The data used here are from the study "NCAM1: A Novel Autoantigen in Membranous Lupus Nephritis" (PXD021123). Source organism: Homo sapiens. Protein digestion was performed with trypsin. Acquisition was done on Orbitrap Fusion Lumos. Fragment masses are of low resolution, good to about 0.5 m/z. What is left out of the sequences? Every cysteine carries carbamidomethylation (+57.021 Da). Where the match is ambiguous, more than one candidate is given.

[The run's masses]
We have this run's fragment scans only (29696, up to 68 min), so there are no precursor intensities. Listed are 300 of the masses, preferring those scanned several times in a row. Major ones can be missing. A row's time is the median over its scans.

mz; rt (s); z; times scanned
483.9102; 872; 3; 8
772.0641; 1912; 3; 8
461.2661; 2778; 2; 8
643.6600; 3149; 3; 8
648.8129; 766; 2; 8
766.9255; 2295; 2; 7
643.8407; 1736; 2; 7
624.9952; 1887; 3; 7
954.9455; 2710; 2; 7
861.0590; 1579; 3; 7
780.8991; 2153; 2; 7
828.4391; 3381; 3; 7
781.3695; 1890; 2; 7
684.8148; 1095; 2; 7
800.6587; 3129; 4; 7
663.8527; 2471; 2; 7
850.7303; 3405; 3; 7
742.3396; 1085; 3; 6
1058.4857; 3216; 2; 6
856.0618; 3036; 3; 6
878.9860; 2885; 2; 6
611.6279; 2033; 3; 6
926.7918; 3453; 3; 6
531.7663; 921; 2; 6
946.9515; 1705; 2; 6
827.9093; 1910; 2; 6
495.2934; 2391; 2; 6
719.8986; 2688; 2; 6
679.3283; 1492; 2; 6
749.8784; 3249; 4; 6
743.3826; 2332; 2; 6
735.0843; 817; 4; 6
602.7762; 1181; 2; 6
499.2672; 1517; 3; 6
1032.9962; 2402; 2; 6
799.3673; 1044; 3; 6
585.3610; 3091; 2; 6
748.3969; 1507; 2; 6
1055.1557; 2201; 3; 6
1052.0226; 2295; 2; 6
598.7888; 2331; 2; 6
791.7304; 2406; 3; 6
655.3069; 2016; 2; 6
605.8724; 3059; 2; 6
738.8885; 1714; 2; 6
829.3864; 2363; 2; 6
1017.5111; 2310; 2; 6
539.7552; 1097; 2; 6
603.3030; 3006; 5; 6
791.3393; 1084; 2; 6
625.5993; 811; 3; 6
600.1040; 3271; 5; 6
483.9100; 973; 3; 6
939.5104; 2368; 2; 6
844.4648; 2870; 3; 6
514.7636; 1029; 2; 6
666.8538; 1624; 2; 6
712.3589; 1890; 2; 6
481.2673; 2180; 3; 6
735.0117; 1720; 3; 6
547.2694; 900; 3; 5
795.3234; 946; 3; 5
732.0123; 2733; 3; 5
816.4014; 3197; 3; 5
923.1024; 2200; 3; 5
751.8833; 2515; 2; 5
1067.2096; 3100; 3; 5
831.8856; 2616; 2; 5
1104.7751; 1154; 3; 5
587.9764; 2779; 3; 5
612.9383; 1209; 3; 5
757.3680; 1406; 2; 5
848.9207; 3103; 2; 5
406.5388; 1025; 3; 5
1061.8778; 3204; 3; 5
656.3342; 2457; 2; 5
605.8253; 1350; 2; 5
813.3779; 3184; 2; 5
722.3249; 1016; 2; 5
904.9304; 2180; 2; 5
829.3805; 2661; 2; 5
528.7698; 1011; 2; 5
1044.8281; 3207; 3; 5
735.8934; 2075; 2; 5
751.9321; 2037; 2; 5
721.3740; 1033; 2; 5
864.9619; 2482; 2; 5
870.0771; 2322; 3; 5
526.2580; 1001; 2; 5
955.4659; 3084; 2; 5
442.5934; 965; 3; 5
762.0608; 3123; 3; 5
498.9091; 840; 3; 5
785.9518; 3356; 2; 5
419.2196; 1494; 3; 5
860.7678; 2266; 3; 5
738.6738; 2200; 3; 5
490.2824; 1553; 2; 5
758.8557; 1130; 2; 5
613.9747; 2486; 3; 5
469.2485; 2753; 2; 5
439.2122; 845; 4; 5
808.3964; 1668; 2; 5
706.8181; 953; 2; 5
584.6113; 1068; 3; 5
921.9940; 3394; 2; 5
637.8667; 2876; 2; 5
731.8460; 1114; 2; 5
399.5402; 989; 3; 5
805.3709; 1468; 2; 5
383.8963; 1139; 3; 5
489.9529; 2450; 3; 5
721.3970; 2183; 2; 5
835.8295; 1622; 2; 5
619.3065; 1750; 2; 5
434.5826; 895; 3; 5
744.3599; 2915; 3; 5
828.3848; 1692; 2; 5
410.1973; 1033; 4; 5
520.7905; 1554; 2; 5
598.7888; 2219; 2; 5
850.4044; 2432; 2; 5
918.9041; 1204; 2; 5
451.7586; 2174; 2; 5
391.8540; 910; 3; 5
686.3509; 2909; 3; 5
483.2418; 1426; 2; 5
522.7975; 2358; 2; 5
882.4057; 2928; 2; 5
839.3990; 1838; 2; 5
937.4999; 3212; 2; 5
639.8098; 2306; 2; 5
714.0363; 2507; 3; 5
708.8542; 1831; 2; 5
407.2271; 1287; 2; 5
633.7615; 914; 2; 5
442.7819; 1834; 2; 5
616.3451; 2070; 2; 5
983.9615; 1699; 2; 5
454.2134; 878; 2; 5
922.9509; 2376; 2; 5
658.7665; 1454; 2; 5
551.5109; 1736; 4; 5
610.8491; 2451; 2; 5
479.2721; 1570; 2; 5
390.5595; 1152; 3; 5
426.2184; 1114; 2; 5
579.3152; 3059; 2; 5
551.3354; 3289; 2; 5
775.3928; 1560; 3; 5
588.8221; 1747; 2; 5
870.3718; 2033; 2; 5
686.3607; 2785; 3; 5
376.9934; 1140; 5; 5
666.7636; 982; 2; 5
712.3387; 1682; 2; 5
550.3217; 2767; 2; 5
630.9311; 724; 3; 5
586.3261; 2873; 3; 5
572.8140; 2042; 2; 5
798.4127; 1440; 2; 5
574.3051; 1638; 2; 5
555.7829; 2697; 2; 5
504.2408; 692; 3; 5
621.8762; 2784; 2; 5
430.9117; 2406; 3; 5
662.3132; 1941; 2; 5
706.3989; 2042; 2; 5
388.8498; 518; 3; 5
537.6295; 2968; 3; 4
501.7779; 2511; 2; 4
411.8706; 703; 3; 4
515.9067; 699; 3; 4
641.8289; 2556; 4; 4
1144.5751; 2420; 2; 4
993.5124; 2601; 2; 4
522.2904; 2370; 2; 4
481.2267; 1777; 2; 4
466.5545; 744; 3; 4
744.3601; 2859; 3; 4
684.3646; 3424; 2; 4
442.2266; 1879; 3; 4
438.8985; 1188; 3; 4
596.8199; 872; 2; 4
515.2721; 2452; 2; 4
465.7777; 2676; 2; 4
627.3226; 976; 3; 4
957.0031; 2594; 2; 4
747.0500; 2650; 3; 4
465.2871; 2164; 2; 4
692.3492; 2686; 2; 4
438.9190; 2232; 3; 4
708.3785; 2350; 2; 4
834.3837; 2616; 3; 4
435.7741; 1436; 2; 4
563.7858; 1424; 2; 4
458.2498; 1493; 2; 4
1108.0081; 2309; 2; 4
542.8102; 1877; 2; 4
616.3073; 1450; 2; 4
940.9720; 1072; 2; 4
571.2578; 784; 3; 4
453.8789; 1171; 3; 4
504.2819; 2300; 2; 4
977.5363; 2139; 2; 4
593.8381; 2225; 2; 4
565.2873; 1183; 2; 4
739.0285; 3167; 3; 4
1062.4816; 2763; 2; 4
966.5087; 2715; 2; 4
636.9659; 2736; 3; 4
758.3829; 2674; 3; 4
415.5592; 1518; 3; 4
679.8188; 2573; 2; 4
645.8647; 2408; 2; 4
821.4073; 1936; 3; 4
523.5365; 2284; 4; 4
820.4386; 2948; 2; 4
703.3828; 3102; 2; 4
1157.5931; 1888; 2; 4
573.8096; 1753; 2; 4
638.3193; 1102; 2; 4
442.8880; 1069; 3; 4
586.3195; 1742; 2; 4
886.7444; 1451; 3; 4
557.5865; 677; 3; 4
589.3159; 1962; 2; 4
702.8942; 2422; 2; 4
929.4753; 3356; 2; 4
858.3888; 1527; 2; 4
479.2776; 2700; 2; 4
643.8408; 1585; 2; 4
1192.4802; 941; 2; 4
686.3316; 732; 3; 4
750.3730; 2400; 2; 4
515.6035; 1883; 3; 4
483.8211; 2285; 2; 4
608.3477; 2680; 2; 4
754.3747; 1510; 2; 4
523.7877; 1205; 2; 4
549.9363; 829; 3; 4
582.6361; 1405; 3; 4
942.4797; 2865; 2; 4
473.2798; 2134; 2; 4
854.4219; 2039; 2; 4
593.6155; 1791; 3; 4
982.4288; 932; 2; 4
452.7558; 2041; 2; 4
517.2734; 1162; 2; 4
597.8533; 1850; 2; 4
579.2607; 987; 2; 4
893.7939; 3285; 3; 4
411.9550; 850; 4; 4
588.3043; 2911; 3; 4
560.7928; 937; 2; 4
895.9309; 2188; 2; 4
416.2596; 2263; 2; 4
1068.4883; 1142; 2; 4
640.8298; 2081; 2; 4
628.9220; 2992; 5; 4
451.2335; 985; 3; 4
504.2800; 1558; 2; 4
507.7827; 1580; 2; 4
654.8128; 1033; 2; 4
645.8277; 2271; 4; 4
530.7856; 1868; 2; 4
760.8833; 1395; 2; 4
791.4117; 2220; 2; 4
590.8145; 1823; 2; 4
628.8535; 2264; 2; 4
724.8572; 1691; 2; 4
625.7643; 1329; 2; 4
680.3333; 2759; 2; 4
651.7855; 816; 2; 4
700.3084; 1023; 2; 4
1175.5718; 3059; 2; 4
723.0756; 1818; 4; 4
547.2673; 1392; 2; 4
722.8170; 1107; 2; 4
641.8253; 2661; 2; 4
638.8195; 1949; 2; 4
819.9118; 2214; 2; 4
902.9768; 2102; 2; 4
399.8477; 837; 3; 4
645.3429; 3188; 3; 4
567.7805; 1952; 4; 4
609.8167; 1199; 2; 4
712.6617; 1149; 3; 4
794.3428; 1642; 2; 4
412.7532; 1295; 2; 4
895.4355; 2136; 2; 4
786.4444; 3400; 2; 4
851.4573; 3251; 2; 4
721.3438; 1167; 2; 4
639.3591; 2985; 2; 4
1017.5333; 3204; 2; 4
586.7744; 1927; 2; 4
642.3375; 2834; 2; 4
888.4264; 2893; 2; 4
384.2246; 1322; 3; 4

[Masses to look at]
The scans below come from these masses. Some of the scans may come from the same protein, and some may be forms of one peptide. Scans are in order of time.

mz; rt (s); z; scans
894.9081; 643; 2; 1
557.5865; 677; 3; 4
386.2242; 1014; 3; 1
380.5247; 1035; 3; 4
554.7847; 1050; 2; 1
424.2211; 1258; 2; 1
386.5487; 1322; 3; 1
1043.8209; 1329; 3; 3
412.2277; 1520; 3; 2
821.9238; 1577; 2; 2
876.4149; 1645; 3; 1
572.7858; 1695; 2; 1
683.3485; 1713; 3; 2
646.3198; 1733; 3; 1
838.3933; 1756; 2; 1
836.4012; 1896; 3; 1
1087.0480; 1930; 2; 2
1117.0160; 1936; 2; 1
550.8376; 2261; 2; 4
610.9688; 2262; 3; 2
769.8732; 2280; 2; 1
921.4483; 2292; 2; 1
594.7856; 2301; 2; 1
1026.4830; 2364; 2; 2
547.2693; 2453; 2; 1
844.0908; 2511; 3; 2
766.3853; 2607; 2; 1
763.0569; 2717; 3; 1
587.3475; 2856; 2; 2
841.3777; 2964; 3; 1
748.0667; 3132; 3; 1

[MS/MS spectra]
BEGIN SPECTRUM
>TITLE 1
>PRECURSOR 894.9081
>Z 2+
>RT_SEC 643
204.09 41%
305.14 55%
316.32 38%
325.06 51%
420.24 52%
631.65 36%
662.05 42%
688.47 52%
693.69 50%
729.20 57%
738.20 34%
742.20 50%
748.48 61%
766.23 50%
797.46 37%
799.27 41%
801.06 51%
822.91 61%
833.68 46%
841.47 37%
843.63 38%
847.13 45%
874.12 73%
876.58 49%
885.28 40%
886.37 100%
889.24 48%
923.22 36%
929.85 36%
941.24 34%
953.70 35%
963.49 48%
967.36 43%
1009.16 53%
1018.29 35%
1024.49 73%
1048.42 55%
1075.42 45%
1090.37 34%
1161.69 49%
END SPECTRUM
Candidate peptides:
* RGGGAAGAGGGGSGAGGGSGGSGGR, probability 0.60
Protein: Kelch domain-containing protein 10 (KLHDC10, Q6PID8), if the peptide is right
Annotation: 886.37 precursor-H2O^2+; 748.48 y10; 876.58 y12; 963.49 y13

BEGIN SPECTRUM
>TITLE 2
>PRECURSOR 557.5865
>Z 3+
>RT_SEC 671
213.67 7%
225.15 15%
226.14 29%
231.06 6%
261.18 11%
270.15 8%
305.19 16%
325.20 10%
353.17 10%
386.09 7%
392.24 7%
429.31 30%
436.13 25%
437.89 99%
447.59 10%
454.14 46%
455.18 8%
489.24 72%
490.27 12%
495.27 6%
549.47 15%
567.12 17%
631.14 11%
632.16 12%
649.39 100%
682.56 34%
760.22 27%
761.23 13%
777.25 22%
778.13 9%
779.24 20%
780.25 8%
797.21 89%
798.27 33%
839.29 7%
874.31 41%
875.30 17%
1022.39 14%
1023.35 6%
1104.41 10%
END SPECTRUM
Candidate peptides:
* HSQTIDDPQCPSGTK, probability 0.99
Protein: Collagen alpha-1(IV) chain (COL4A1, P02462)
Annotation: 649.39 y6; 437.89 y8^2+; 797.21 b7; 489.24 y5; 454.14 b4; 874.31 y8; 798.27 b7 M+1; 760.22 y7-NH3; 436.13 b4-H2O; 777.25 y7; 779.24 b7-H2O; 875.30 y8 M+1; 567.12 b5; 305.19 y3; 225.15 b2; 1022.39 b9; 761.23 y7-NH3 M+1; 632.16 y6-NH3; 490.27 y5 M+1; 631.14 y6-H2O or b11-H2O^2+; 447.59 b8^2+; 353.17 b3; 1104.41 y10; 325.20 a3 or y6^2+; 778.13 y7 M+1; 780.25 b7-H2O M+1; 455.18 b4 M+1; 392.24 y4; 231.06 y2-NH3; 1023.35 b9 M+1; 495.27 y9^2+

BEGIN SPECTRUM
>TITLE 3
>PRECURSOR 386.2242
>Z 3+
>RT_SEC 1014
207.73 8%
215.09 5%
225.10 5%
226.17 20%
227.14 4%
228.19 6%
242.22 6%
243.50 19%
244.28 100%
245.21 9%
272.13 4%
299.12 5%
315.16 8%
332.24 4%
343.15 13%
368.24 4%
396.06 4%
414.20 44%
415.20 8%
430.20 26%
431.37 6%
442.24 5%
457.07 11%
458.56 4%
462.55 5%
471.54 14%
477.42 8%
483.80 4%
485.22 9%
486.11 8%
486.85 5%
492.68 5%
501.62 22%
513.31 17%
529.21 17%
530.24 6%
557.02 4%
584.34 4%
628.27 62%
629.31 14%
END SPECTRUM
Candidate peptides:
* VK(+14.02)GDVDVSVPK, probability 0.85
Protein: Neuroblast differentiation-associated protein AHNAK (AHNAK, Q09666)
Annotation: 244.28 y2; 628.27 b6; 414.20 b4; 430.20 y4; 226.17 y2-H2O; 513.31 b5; 529.21 y5 or y10^2+; 629.31 b6 M+1; 343.15 y3; 457.07 b9^2+; 207.73 b4^2+; 415.20 b4 M+1; 242.22 b2; 431.37 y4 M+1; 225.10 b2-NH3; 299.12 b3

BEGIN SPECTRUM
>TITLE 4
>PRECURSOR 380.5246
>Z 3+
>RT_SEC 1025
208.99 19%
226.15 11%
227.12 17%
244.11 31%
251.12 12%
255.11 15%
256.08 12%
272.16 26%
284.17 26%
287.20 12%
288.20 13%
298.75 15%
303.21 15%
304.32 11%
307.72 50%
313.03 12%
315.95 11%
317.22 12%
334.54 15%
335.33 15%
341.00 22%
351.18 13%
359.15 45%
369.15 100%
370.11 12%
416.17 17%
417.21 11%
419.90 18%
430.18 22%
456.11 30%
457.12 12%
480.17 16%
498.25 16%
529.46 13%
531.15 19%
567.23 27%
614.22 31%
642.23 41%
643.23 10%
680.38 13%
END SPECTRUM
Candidate peptides:
* LINMTYCPK, probability 0.90
* SRDPWEPPR, probability 0.05
Another sequence also explains some of the peaks.
Protein: MAP kinase-activating death domain protein (MADD, Q8WXG6)
Annotation for the first candidate: 369.15 b6^2+; 244.11 y2; 567.23 y4; 284.17 y4^2+; 227.12 b2; 334.54 y5^2+; 287.20 b5^2+; 226.15 y2-H2O

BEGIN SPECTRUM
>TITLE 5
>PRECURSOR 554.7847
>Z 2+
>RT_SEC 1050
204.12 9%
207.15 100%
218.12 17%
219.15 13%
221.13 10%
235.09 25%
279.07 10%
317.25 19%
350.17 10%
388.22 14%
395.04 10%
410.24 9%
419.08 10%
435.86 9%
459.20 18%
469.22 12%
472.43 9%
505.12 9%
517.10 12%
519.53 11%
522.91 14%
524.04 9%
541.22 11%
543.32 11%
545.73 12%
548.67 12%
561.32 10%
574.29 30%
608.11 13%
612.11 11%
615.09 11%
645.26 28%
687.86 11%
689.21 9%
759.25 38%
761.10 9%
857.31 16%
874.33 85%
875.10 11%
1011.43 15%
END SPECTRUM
Candidate peptides:
* SM(+15.99)AVRCAVAK, probability 0.98
Protein: HEAT repeat-containing protein 5B (HEATR5B, Q9P2D3)
Annotation: 207.15 a2; 874.33 y8; 235.09 b2; 317.25 y3; 218.12 y2; 388.22 y4; 545.73 precursor-H2O^2+; 543.32 b5-H2O; 561.32 b5

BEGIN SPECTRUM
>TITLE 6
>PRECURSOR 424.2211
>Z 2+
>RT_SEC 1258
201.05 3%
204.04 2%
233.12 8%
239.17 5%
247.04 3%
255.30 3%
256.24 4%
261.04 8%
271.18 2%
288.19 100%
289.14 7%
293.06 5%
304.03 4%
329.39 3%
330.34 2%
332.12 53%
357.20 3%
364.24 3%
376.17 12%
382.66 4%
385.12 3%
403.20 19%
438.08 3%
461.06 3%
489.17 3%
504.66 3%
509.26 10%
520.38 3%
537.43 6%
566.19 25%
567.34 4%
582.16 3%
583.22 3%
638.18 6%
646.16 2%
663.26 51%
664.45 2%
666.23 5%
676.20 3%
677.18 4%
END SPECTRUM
Candidate peptides:
* (+42.01)-M(+15.99)AALDLR, probability 0.95
Protein: Vacuolar ATPase assembly protein VMA22 (VMA22, Q96NT0)
Annotation: 288.19 y2; 332.12 b3; 403.20 y3; 233.12 a2; 261.04 b2; 304.03 a3; 271.18 y2-NH3

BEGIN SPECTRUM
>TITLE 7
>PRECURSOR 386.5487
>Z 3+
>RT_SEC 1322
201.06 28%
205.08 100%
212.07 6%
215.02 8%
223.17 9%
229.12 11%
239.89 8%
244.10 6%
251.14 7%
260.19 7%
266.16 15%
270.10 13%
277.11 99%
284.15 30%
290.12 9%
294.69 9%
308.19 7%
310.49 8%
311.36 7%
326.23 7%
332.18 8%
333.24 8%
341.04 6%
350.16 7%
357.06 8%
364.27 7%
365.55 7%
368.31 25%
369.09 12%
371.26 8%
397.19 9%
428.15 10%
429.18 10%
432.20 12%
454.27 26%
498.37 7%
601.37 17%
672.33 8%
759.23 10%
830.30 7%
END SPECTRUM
Candidate peptides:
* VVEASAFGIHK, probability 0.99
Protein: Vascular endothelial growth factor receptor 3 (FLT4, P35916)
Annotation: 277.11 y8^3+; 284.15 y2; 201.06 y5^3+; 454.27 y4; 601.37 y5; 266.16 y2-H2O; 270.10 b6-H2O^2+; 397.19 y3; 371.26 y7-H2O^2+ or a4; 672.33 y6; 830.30 y8

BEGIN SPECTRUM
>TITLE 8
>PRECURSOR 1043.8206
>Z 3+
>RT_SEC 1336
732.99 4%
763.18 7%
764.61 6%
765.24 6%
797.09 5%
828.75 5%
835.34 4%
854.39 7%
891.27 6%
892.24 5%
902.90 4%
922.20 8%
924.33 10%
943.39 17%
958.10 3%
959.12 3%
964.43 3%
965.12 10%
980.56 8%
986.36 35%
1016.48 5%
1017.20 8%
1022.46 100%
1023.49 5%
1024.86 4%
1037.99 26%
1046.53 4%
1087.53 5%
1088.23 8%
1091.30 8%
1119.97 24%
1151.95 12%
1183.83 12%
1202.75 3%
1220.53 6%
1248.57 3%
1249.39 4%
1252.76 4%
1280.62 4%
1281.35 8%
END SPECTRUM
Candidate peptides:
* CTM(+15.99)CRAQRPSGTIITEDPFKSGSSDVGR, probability 0.60
Protein: Ubiquitin thioesterase ZRANB1 (ZRANB1, Q9UGI0), if the peptide is right
Annotation: 1022.46 y10-NH3; 1037.99 precursor-H2O^3+; 1119.97 b19^2+; 1183.83 b20^2+; 924.33 b7; 1281.35 y24^2+; 1023.49 y10-NH3 M+1

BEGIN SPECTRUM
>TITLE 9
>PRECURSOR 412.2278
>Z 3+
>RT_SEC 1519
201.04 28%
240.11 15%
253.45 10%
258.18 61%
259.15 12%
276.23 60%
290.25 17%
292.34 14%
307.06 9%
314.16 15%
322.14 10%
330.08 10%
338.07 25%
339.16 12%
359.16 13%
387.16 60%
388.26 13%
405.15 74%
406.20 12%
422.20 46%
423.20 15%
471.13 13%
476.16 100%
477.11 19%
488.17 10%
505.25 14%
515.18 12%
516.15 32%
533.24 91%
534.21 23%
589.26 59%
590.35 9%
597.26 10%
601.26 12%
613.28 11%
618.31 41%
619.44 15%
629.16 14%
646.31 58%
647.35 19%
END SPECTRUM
Candidate peptides:
* QFEKIAEELK, probability 0.98
Protein: Synaptonemal complex protein 1 (SYCP1, Q15431)
Annotation: 533.24 b4; 405.15 b3; 387.16 b3-H2O; 276.23 b2; 589.26 y5; 646.31 b5; 534.21 b4 M+1; 647.35 b5 M+1; 505.25 a4; 388.26 b3-H2O M+1; 359.16 b6^2+; 406.20 b3 M+1; 488.17 b8^2+; 590.35 y5 M+1

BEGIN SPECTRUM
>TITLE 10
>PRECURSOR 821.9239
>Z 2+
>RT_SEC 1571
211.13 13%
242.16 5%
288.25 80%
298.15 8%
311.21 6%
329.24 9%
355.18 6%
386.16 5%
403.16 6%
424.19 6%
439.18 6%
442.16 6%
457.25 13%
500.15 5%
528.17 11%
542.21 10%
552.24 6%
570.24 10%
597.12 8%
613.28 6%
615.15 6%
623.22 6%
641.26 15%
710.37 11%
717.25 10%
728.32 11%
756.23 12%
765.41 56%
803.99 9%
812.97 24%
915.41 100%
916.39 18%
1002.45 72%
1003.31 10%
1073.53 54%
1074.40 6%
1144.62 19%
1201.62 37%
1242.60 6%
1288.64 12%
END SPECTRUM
Candidate peptides:
* LPSGSGAASPTGSAVDIR, probability 0.99
Protein: Neuroblast differentiation-associated protein AHNAK (AHNAK, Q09666)
Annotation: 915.41 y9; 288.25 y2; 1002.45 y10; 765.41 y17^2+; 1073.53 y11; 1201.62 y13; 812.97 precursor-H2O^2+; 1144.62 y12; 916.39 y9 M+1; 641.26 b8; 211.13 b2; 1288.64 y14; 528.17 y11-H2O^2+; 710.37 b9-H2O; 728.32 b9; 1003.31 y10 M+1; 570.24 b7; 542.21 a7; 717.25 y7 or y16^2+; 298.15 b3; 613.28 a8; 552.24 b7-H2O; 1074.40 y11 M+1; 355.18 b4; 623.22 b8-H2O; 442.16 b5; 403.16 y3; 424.19 b5-H2O; 386.16 y3-NH3

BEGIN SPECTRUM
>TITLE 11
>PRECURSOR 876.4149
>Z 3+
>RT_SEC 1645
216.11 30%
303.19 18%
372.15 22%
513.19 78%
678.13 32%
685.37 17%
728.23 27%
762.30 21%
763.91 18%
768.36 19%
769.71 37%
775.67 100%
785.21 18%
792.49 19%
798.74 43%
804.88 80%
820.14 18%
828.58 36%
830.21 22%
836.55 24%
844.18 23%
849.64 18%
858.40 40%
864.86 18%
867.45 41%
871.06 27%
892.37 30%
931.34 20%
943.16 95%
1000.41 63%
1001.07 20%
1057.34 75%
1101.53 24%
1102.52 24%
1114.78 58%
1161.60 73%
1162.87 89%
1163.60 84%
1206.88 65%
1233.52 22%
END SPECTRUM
Candidate peptides:
* TNSPDLDTQSLSHSSGTDRDPLQR, probability 0.99
Protein: Actin-binding LIM protein 2 (ABLIM2, Q6H8Q1)
Annotation: 775.67 y21^3+ or b22^3+; 943.16 y17^2+; 1162.87 y21^2+ or b22^2+; 804.88 y22^3+; 513.19 y4; 1057.34 y9; 1206.88 y22^2+; 1000.41 y8 or y18^2+; 1114.78 y20^2+; 828.58 y15^2+; 892.37 y16^2+; 216.11 b2; 728.23 y13^2+; 844.18 b8; 372.15 a4 or b7^2+; 864.86 b17^2+; 303.19 y2 or b3; 785.21 y14^2+

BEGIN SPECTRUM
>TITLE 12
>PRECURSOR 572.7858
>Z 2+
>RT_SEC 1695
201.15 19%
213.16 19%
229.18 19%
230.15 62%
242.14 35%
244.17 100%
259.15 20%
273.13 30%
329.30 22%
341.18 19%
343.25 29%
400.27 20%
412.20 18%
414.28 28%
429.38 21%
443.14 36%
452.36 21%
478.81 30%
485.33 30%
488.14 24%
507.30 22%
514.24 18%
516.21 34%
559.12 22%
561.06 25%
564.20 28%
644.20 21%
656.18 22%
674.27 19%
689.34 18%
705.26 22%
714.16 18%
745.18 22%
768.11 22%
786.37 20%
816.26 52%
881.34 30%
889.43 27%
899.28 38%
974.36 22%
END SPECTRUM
Candidate peptides:
* DQGPM(+15.99)VSAPVK, probability 0.95
Protein: Microtubule-associated protein 6 (MAP6, Q96JE9)
Annotation: 244.17 b2; 899.28 b9; 881.34 b9-H2O; 273.13 a3; 343.25 y3; 414.28 y4; 644.20 b6; 229.18 y2-NH3; 714.16 b7-NH3

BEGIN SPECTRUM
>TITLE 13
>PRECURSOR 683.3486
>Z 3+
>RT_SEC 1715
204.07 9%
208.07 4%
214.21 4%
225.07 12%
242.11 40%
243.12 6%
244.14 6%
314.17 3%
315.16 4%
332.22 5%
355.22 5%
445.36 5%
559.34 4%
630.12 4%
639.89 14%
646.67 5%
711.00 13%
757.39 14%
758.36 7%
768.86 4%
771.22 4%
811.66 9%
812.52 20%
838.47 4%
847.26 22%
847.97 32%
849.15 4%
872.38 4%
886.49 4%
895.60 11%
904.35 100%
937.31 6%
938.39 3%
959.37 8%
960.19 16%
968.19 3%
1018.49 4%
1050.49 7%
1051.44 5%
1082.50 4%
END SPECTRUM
Candidate peptides: unknown

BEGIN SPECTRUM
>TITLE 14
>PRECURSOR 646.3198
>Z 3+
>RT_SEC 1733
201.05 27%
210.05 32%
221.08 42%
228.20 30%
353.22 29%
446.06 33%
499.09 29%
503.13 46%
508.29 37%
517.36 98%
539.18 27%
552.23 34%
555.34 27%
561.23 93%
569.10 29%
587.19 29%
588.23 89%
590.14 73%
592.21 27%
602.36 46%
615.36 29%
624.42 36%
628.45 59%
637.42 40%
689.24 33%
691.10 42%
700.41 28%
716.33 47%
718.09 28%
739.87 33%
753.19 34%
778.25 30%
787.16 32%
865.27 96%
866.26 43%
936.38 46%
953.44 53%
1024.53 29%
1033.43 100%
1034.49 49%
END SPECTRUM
Candidate peptides:
* TSSESIISVPASSTSGSPSR, probability 0.90
Protein: Actin-binding LIM protein 2 (ABLIM2, Q6H8Q1)
Annotation: 1033.43 y11; 517.36 y11^2+; 865.27 y9; 590.14 y6; 1034.49 y11 M+1; 503.13 y5; 936.38 y10; 866.26 y9 M+1; 691.10 y7; 446.06 y4; 778.25 y8; 587.19 b6-H2O; 700.41 b7-H2O; 718.09 b7 or b15^2+

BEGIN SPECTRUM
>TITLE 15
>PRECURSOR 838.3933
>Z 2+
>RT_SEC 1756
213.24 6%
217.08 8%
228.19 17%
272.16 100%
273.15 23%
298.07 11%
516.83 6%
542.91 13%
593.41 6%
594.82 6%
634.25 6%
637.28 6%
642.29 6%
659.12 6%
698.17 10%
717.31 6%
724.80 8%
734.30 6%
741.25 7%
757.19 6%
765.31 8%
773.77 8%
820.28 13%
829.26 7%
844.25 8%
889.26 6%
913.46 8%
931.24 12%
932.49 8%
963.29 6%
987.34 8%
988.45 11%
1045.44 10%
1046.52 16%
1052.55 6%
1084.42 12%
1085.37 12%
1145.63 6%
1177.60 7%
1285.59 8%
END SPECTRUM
Candidate peptides:
* GDKGSQGSAGSNGFPGPR, probability 0.60
Protein: Collagen alpha-6(IV) chain (COL4A6, Q14031), if the peptide is right
Annotation: 272.16 y2; 1046.52 y11 or b12; 1085.37 b13-H2O or y12-H2O; 932.49 b11; 717.31 b8

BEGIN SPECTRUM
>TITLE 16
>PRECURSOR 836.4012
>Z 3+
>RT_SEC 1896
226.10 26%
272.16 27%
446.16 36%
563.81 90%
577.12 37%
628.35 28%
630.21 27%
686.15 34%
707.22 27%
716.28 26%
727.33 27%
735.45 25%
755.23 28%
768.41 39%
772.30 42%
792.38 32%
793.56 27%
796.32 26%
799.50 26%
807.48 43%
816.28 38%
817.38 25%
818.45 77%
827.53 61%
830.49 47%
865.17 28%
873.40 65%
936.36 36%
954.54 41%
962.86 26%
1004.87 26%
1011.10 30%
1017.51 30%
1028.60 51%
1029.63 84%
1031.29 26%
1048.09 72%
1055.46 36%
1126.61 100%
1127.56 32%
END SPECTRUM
Candidate peptides:
* SSGDVPAPCPSPSAAPGVGSVEQTPR, probability 0.90
Protein: Cyclin-dependent kinase inhibitor 1C (CDKN1C, P49918)
Annotation: 1126.61 y11; 563.81 y11^2+; 1029.63 y10; 873.40 y8; 830.49 precursor-H2O^3+; 768.41 b17^2+; 816.28 y7; 446.16 b5; 1055.46 b11; 1127.56 y11 M+1; 272.16 y2; 727.33 y15^2+; 630.21 y5; 1031.29 y21^2+; 817.38 y7 M+1

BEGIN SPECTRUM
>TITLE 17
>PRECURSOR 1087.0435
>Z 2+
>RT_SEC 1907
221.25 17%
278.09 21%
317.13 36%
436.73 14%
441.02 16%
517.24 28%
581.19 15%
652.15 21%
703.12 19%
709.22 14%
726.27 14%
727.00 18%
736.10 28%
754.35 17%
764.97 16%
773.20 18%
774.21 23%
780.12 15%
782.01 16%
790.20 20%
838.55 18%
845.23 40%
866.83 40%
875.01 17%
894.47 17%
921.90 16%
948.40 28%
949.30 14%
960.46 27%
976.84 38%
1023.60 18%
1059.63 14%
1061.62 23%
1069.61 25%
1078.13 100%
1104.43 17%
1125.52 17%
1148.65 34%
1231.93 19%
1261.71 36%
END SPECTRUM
Candidate peptides:
* GYGYGQGAGTLSTDK(+14.02)GESLGIK, probability 0.75
* GYGYGQGAGTLSTDKGE(+14.02)SLGIK, probability 0.10
Same sequence; the site is what is uncertain.
Protein: Cysteine and glycine-rich protein 1 (CSRP1, P21291)
Annotation for the first candidate: 1078.13 precursor-H2O^2+; 845.23 y8; 866.83 y18^2+; 976.84 y20^2+; 317.13 y3; 1261.71 y12; 1148.65 y11; 517.24 y5; 948.40 y19^2+ or b20-H2O^2+; 736.10 b8-H2O or b15^2+; 960.46 y9; 1061.62 y10; 278.09 b3; 703.12 y7; 838.55 y17^2+; 221.25 b2; 894.47 b10-H2O; 754.35 b8; 441.02 b4; 726.27 a8

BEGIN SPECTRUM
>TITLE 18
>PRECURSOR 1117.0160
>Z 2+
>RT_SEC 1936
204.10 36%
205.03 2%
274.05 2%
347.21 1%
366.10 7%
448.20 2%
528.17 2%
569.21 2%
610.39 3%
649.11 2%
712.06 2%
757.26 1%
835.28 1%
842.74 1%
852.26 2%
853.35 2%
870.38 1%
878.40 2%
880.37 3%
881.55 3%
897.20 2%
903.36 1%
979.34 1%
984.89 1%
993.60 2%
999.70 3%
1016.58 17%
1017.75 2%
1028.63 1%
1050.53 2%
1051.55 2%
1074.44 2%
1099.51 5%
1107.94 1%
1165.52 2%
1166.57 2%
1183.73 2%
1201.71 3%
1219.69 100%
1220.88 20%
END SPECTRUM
Candidate peptides: unassigned

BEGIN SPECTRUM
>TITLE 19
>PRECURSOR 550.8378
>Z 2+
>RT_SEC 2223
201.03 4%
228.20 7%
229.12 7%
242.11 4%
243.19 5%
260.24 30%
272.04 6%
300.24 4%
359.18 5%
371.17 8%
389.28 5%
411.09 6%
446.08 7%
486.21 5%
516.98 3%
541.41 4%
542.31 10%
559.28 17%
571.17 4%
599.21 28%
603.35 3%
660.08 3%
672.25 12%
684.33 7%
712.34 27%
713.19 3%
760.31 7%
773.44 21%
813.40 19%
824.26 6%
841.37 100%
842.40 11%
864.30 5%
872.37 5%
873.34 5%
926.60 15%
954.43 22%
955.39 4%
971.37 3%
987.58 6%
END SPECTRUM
Candidate peptides:
* LLTKQAGEIK, probability 0.90
Protein: Cilium assembly protein DZIP1 (DZIP1, Q86YF9)
Annotation: 841.37 b8; 260.24 y2; 712.34 b7; 954.43 b9; 773.44 y7; 813.40 a8; 926.60 a9; 842.40 b8 M+1; 371.17 y3-H2O; 446.08 y4; 824.26 b8-NH3; 987.58 y9; 389.28 y3; 243.19 y2-NH3; 242.11 y2-H2O; 955.39 b9 M+1; 300.24 a3; 713.19 b7 M+1

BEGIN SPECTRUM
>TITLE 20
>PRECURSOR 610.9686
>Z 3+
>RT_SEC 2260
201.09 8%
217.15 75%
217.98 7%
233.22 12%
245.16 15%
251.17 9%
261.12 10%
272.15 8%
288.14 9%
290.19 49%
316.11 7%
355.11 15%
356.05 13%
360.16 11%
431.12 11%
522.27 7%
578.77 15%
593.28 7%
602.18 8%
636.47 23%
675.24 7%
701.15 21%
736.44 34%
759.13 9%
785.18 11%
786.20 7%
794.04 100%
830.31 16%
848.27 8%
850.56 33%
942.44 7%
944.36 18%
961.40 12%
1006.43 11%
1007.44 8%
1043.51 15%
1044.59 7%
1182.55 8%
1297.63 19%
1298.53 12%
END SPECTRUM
Candidate peptides:
* MLDAEDIVGTARPDEKA, probability 0.99
Protein: Alpha-actinin-1 (ACTN1, P12814)
Annotation: 794.04 y15^2+; 217.15 a2; 736.44 y14^2+; 850.56 y16^2+; 636.47 y12^2+; 701.15 y13^2+; 944.36 b9 or y9; 1043.51 y10; 578.77 y11^2+; 245.16 b2; 431.12 b4; 360.16 b3; 201.09 y2-NH3; 1044.59 y10 M+1; 522.27 y10^2+; 675.24 b6

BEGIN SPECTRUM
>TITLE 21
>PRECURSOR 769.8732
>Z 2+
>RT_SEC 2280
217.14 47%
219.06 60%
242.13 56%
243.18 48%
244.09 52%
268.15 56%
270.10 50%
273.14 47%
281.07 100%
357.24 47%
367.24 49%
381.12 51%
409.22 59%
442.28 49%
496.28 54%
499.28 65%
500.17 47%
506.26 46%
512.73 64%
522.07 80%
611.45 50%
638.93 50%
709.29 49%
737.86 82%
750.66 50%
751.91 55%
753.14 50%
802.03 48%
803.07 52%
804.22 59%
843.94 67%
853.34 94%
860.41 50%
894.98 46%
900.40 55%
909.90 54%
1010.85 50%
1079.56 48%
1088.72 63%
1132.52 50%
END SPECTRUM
Candidate peptides:
* LKPLTLAYDGDADM(+15.99), probability 0.90
Protein: Thrombospondin type-1 domain-containing protein 7A (THSD7A, Q9UPZ6)
Annotation: 281.07 y2; 242.13 b2; 900.40 b8; 638.93 y6; 802.03 y7

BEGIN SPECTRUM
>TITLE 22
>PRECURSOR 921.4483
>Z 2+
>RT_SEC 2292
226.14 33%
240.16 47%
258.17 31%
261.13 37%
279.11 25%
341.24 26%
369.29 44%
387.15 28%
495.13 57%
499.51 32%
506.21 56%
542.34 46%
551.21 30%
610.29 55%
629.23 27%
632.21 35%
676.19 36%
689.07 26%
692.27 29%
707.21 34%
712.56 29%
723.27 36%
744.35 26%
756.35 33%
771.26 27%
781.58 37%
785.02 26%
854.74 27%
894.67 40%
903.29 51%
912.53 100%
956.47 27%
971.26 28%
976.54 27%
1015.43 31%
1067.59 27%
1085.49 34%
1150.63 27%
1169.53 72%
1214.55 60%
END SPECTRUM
Candidate peptides:
* EKEQLENTFLDYANK, probability 0.99
Protein: Calcium homeostasis modulator protein 5 (CALHM5, Q8N5C1)
Annotation: 912.53 precursor-H2O^2+; 1214.55 y10; 495.13 y4; 610.29 y5; 240.16 b2-H2O; 261.13 y2; 723.27 y6; 1085.49 y9; 258.17 b2; 971.26 y8; 387.15 b3; 1067.59 y9-H2O

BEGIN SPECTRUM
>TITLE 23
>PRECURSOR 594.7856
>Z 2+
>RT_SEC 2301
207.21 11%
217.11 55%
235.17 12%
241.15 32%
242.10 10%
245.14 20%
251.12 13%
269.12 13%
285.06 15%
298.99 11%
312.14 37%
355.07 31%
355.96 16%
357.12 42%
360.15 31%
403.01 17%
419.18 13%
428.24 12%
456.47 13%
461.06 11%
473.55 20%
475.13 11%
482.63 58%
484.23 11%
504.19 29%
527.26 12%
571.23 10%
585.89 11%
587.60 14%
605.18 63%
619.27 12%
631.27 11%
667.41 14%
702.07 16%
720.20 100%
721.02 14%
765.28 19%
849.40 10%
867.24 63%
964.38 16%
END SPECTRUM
Candidate peptides:
* (-17.03)-QIPFDTTNNR, probability 0.99
Protein: Integrin alpha-8 (ITGA8, P53708)
Annotation: 720.20 y6; 867.24 y7; 605.18 y5; 482.63 y8^2+; 504.19 y4; 403.01 y3; 964.38 y8; 721.02 y6 M+1; 585.89 precursor-H2O^2+

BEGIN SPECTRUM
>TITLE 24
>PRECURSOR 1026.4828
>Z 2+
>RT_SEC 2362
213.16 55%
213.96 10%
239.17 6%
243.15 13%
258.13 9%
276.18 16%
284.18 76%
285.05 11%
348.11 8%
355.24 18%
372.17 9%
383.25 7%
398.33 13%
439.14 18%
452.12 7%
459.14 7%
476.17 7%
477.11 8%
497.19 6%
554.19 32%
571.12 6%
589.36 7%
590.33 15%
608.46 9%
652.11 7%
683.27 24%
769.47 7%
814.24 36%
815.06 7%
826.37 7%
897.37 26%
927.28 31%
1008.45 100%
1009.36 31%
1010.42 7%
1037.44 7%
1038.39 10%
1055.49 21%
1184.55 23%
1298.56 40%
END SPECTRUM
Candidate peptides:
* VLAVNQENEQLMEDYEK, probability 0.99
Protein: Alpha-actinin-1 (ACTN1, P12814)
Annotation: 284.18 b3; 213.16 b2; 1298.56 y10; 814.24 y6; 554.19 y4; 927.28 y7; 683.27 y5; 1184.55 y9; 1055.49 y8; 439.14 y3; 355.24 a4; 276.18 y2; 1038.39 y8-NH3; 258.13 y2-H2O; 608.46 b6-NH3; 383.25 b4; 1037.44 y8-H2O; 826.37 y13-H2O^2+; 815.06 y6 M+1; 769.47 y12-H2O^2+; 497.19 b5

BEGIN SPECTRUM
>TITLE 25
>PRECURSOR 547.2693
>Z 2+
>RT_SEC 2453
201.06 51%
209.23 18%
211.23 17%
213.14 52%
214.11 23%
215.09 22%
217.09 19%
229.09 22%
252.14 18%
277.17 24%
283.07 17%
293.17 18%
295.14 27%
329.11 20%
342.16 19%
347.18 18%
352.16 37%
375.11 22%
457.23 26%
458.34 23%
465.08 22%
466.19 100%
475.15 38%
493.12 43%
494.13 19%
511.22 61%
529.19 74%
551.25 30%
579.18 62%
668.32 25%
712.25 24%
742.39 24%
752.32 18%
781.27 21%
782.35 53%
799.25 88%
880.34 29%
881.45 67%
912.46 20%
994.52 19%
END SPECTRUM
Candidate peptides:
* VTAGEGM(+15.99)GSLR, probability 0.90
Protein: Cadherin-related family member 3 (CDHR3, Q6ZTQ4)
Annotation: 579.18 y5; 201.06 b2; 375.11 y3; 329.11 b4; 994.52 y10

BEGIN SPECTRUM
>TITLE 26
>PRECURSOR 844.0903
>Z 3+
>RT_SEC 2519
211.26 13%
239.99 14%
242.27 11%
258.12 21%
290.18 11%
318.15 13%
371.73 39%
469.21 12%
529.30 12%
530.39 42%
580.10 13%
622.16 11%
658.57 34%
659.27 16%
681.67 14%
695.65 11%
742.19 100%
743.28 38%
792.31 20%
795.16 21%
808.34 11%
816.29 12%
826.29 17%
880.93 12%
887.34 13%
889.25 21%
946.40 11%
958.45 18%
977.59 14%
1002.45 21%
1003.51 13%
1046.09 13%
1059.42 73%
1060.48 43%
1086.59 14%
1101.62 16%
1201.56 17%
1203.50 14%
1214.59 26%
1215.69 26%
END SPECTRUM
Candidate peptides:
* IVPLPGPP(+15.99)GAEGLP(+15.99)GSP(+15.99)GFP(+15.99)GPQGDR, probability 0.25
* IVPLP(+15.99)GPPGAEGLP(+15.99)GSP(+15.99)GFP(+15.99)GPQGDR, probability 0.10
Same sequence; the site is what is uncertain.
Protein: Collagen alpha-1(IV) chain (COL4A1, P02462), if the peptide is right
Annotation for the first candidate: 742.19 y7; 1059.42 y10; 1060.48 y10 M+1; 530.39 y10^2+; 371.73 y7^2+; 743.28 y7 M+1; 658.57 y13^2+; 1214.59 b13; 889.25 y8; 826.29 b9-H2O; 1101.62 b12; 977.59 y20^2+; 1203.50 y12; 946.40 y9; 808.34 y16^2+; 290.18 y2

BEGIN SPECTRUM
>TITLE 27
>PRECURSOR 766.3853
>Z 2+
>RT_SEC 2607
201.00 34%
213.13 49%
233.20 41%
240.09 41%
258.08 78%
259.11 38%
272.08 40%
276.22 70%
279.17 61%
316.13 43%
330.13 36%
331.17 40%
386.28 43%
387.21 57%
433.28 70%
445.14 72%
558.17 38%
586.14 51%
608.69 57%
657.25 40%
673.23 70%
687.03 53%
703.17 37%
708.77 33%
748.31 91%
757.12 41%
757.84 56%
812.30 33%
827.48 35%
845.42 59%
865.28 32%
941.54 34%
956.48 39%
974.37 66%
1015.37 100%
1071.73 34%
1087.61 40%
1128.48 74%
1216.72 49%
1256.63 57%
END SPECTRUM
Candidate peptides:
* DAEELEK(+14.02)WIQEK, probability 0.90
Protein: Spectrin alpha chain, non-erythrocytic 1 (SPTAN1, Q13813)
Annotation: 1015.37 b8; 1128.48 b9; 445.14 b4; 673.23 y10^2+; 276.22 y2; 974.37 y7; 845.42 y6; 1256.63 b10; 1216.72 y9; 316.13 b3; 757.12 precursor-H2O^2+; 1087.61 y8; 558.17 b5; 703.17 y5; 708.77 y11^2+

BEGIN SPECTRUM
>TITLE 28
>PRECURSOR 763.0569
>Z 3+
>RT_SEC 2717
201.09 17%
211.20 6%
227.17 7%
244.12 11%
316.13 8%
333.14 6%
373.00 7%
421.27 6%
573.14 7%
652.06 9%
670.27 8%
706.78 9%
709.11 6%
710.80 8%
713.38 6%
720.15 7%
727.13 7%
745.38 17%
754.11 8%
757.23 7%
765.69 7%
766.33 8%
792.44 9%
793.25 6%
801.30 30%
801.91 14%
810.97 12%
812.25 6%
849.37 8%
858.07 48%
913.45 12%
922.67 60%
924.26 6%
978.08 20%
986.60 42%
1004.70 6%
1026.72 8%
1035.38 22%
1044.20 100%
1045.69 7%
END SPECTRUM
Candidate peptides: unidentified

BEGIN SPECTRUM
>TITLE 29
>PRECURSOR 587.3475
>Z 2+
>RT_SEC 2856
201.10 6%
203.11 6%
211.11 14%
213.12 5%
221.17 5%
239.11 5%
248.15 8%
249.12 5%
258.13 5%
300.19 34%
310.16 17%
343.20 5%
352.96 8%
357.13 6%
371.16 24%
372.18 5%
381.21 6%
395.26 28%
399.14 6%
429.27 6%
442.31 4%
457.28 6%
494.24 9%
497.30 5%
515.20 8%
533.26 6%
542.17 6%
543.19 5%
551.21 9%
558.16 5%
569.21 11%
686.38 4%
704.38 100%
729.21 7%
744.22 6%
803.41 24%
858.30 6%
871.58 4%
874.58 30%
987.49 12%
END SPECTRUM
Candidate peptides:
* ADIAVPLVFTK, probability 0.99
Protein: Microtubule-associated protein 6 (MAP6, Q96JE9)
Annotation: 704.38 y6; 300.19 b3; 874.58 y8; 395.26 y3; 803.41 y7; 371.16 b4; 987.49 y9; 494.24 y4; 248.15 y2; 343.20 a4; 372.18 b4 M+1; 686.38 y6-H2O; 442.31 a5

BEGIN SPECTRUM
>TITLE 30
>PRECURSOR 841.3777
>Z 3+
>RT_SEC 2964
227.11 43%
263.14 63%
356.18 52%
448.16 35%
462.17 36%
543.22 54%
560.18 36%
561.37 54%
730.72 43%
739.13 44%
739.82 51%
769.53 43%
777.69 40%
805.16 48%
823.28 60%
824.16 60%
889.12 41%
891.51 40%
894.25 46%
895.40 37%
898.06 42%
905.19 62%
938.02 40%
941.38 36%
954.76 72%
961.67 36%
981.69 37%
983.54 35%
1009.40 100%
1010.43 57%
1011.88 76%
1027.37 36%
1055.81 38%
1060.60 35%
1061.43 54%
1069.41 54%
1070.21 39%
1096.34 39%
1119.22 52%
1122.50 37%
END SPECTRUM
Candidate peptides:
* LDDYLNTPLPEEIDANTCGEDK, probability 0.90
Protein: Chloride intracellular channel protein 5 (CLIC5, Q9NZA1)
Annotation: 1009.40 y9; 823.28 y7; 1010.43 y9 M+1; 894.25 y8; 739.13 y13^2+; 1122.50 y10; 448.16 y4

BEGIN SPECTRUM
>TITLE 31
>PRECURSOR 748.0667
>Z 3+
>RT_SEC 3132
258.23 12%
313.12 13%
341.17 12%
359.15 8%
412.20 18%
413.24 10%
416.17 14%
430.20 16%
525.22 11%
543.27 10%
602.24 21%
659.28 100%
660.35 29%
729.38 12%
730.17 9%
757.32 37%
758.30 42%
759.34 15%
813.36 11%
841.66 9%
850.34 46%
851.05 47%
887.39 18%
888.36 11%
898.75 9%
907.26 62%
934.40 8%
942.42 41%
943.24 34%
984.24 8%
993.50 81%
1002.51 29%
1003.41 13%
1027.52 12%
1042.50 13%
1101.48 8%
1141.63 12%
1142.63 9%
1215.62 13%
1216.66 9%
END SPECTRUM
Candidate peptides:
* SVVGSGSWQRVNAQTAVRSPR, probability 0.60
Protein: Myomesin-2 (MYOM2, P54296), if the peptide is right
Annotation: 907.26 y16^2+; 942.42 b18^2+; 412.20 b5-H2O; 430.20 b5; 258.23 a3 or y4^2+; 341.17 y3-H2O; 359.15 y3; 934.40 b18-NH3^2+

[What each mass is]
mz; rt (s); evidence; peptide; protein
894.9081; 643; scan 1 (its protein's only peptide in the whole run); RGGGAAGAGGGGSGAGGGSGGSGGR (uncertain); KLHDC10, if the peptide is right (rests on one peptide)
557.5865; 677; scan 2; HSQTIDDPQCPSGTK; COL4A1
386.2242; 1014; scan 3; VK(+14.02)GDVDVSVPK; AHNAK
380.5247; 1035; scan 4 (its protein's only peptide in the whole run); LINMTYCPK; MADD (rests on one peptide)
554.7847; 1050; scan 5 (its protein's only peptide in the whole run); SM(+15.99)AVRCAVAK; HEATR5B (rests on one peptide)
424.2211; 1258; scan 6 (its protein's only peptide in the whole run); (+42.01)-M(+15.99)AALDLR; VMA22 (rests on one peptide)
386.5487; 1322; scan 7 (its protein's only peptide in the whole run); VVEASAFGIHK; FLT4 (rests on one peptide)
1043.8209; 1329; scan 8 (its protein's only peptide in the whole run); CTM(+15.99)CRAQRPSGTIITEDPFKSGSSDVGR (uncertain); ZRANB1, if the peptide is right (rests on one peptide)
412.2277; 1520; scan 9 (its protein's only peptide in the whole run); QFEKIAEELK; SYCP1 (rests on one peptide)
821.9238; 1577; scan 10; LPSGSGAASPTGSAVDIR; AHNAK
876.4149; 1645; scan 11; TNSPDLDTQSLSHSSGTDRDPLQR; ABLIM2
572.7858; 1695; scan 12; DQGPM(+15.99)VSAPVK; MAP6
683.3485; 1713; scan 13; unknown; -
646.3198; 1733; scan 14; TSSESIISVPASSTSGSPSR; ABLIM2
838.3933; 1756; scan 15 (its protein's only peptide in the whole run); GDKGSQGSAGSNGFPGPR (uncertain); COL4A6, if the peptide is right (rests on one peptide)
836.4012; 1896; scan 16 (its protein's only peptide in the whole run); SSGDVPAPCPSPSAAPGVGSVEQTPR; CDKN1C (rests on one peptide)
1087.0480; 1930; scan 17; GYGYGQGAGTLSTDK(+14.02)GESLGIK (site uncertain); CSRP1
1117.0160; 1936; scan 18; unknown; -
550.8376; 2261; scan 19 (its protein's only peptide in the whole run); LLTKQAGEIK; DZIP1 (rests on one peptide)
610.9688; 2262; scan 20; MLDAEDIVGTARPDEKA; ACTN1
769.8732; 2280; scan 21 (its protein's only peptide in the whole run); LKPLTLAYDGDADM(+15.99); THSD7A (rests on one peptide)
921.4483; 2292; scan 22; EKEQLENTFLDYANK; CALHM5
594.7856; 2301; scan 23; (-17.03)-QIPFDTTNNR; ITGA8
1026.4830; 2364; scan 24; VLAVNQENEQLMEDYEK; ACTN1
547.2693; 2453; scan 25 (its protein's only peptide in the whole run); VTAGEGM(+15.99)GSLR; CDHR3 (rests on one peptide)
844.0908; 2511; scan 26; IVPLPGPP(+15.99)GAEGLP(+15.99)GSP(+15.99)GFP(+15.99)GPQGDR (only a guess); COL4A1, if the peptide is right
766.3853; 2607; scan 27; DAEELEK(+14.02)WIQEK; SPTAN1
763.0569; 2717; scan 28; unknown; -
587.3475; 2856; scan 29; ADIAVPLVFTK; MAP6
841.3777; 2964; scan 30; LDDYLNTPLPEEIDANTCGEDK; CLIC5
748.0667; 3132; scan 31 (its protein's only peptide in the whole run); SVVGSGSWQRVNAQTAVRSPR (uncertain); MYOM2, if the peptide is right (rests on one peptide)

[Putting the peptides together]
- Scans 3 and 10: 2 peptides of Neuroblast differentiation-associated protein AHNAK (AHNAK, Q09666). These scans cover residues 208-225 and 1209-1219 of its 5890 residues.
- Scans 11 and 14: 2 peptides of Actin-binding LIM protein 2 (ABLIM2, Q6H8Q1). These scans cover residues 278-297 and 474-497 of its 611 residues.
- Scans 12 and 29: 2 peptides of Microtubule-associated protein 6 (MAP6, Q96JE9). These scans cover residues 22-32 and 594-604 of its 813 residues.
- Scans 20 and 24: 2 peptides of Alpha-actinin-1 (ACTN1, P12814). These scans cover residues 221-237 and 265-281 of its 892 residues.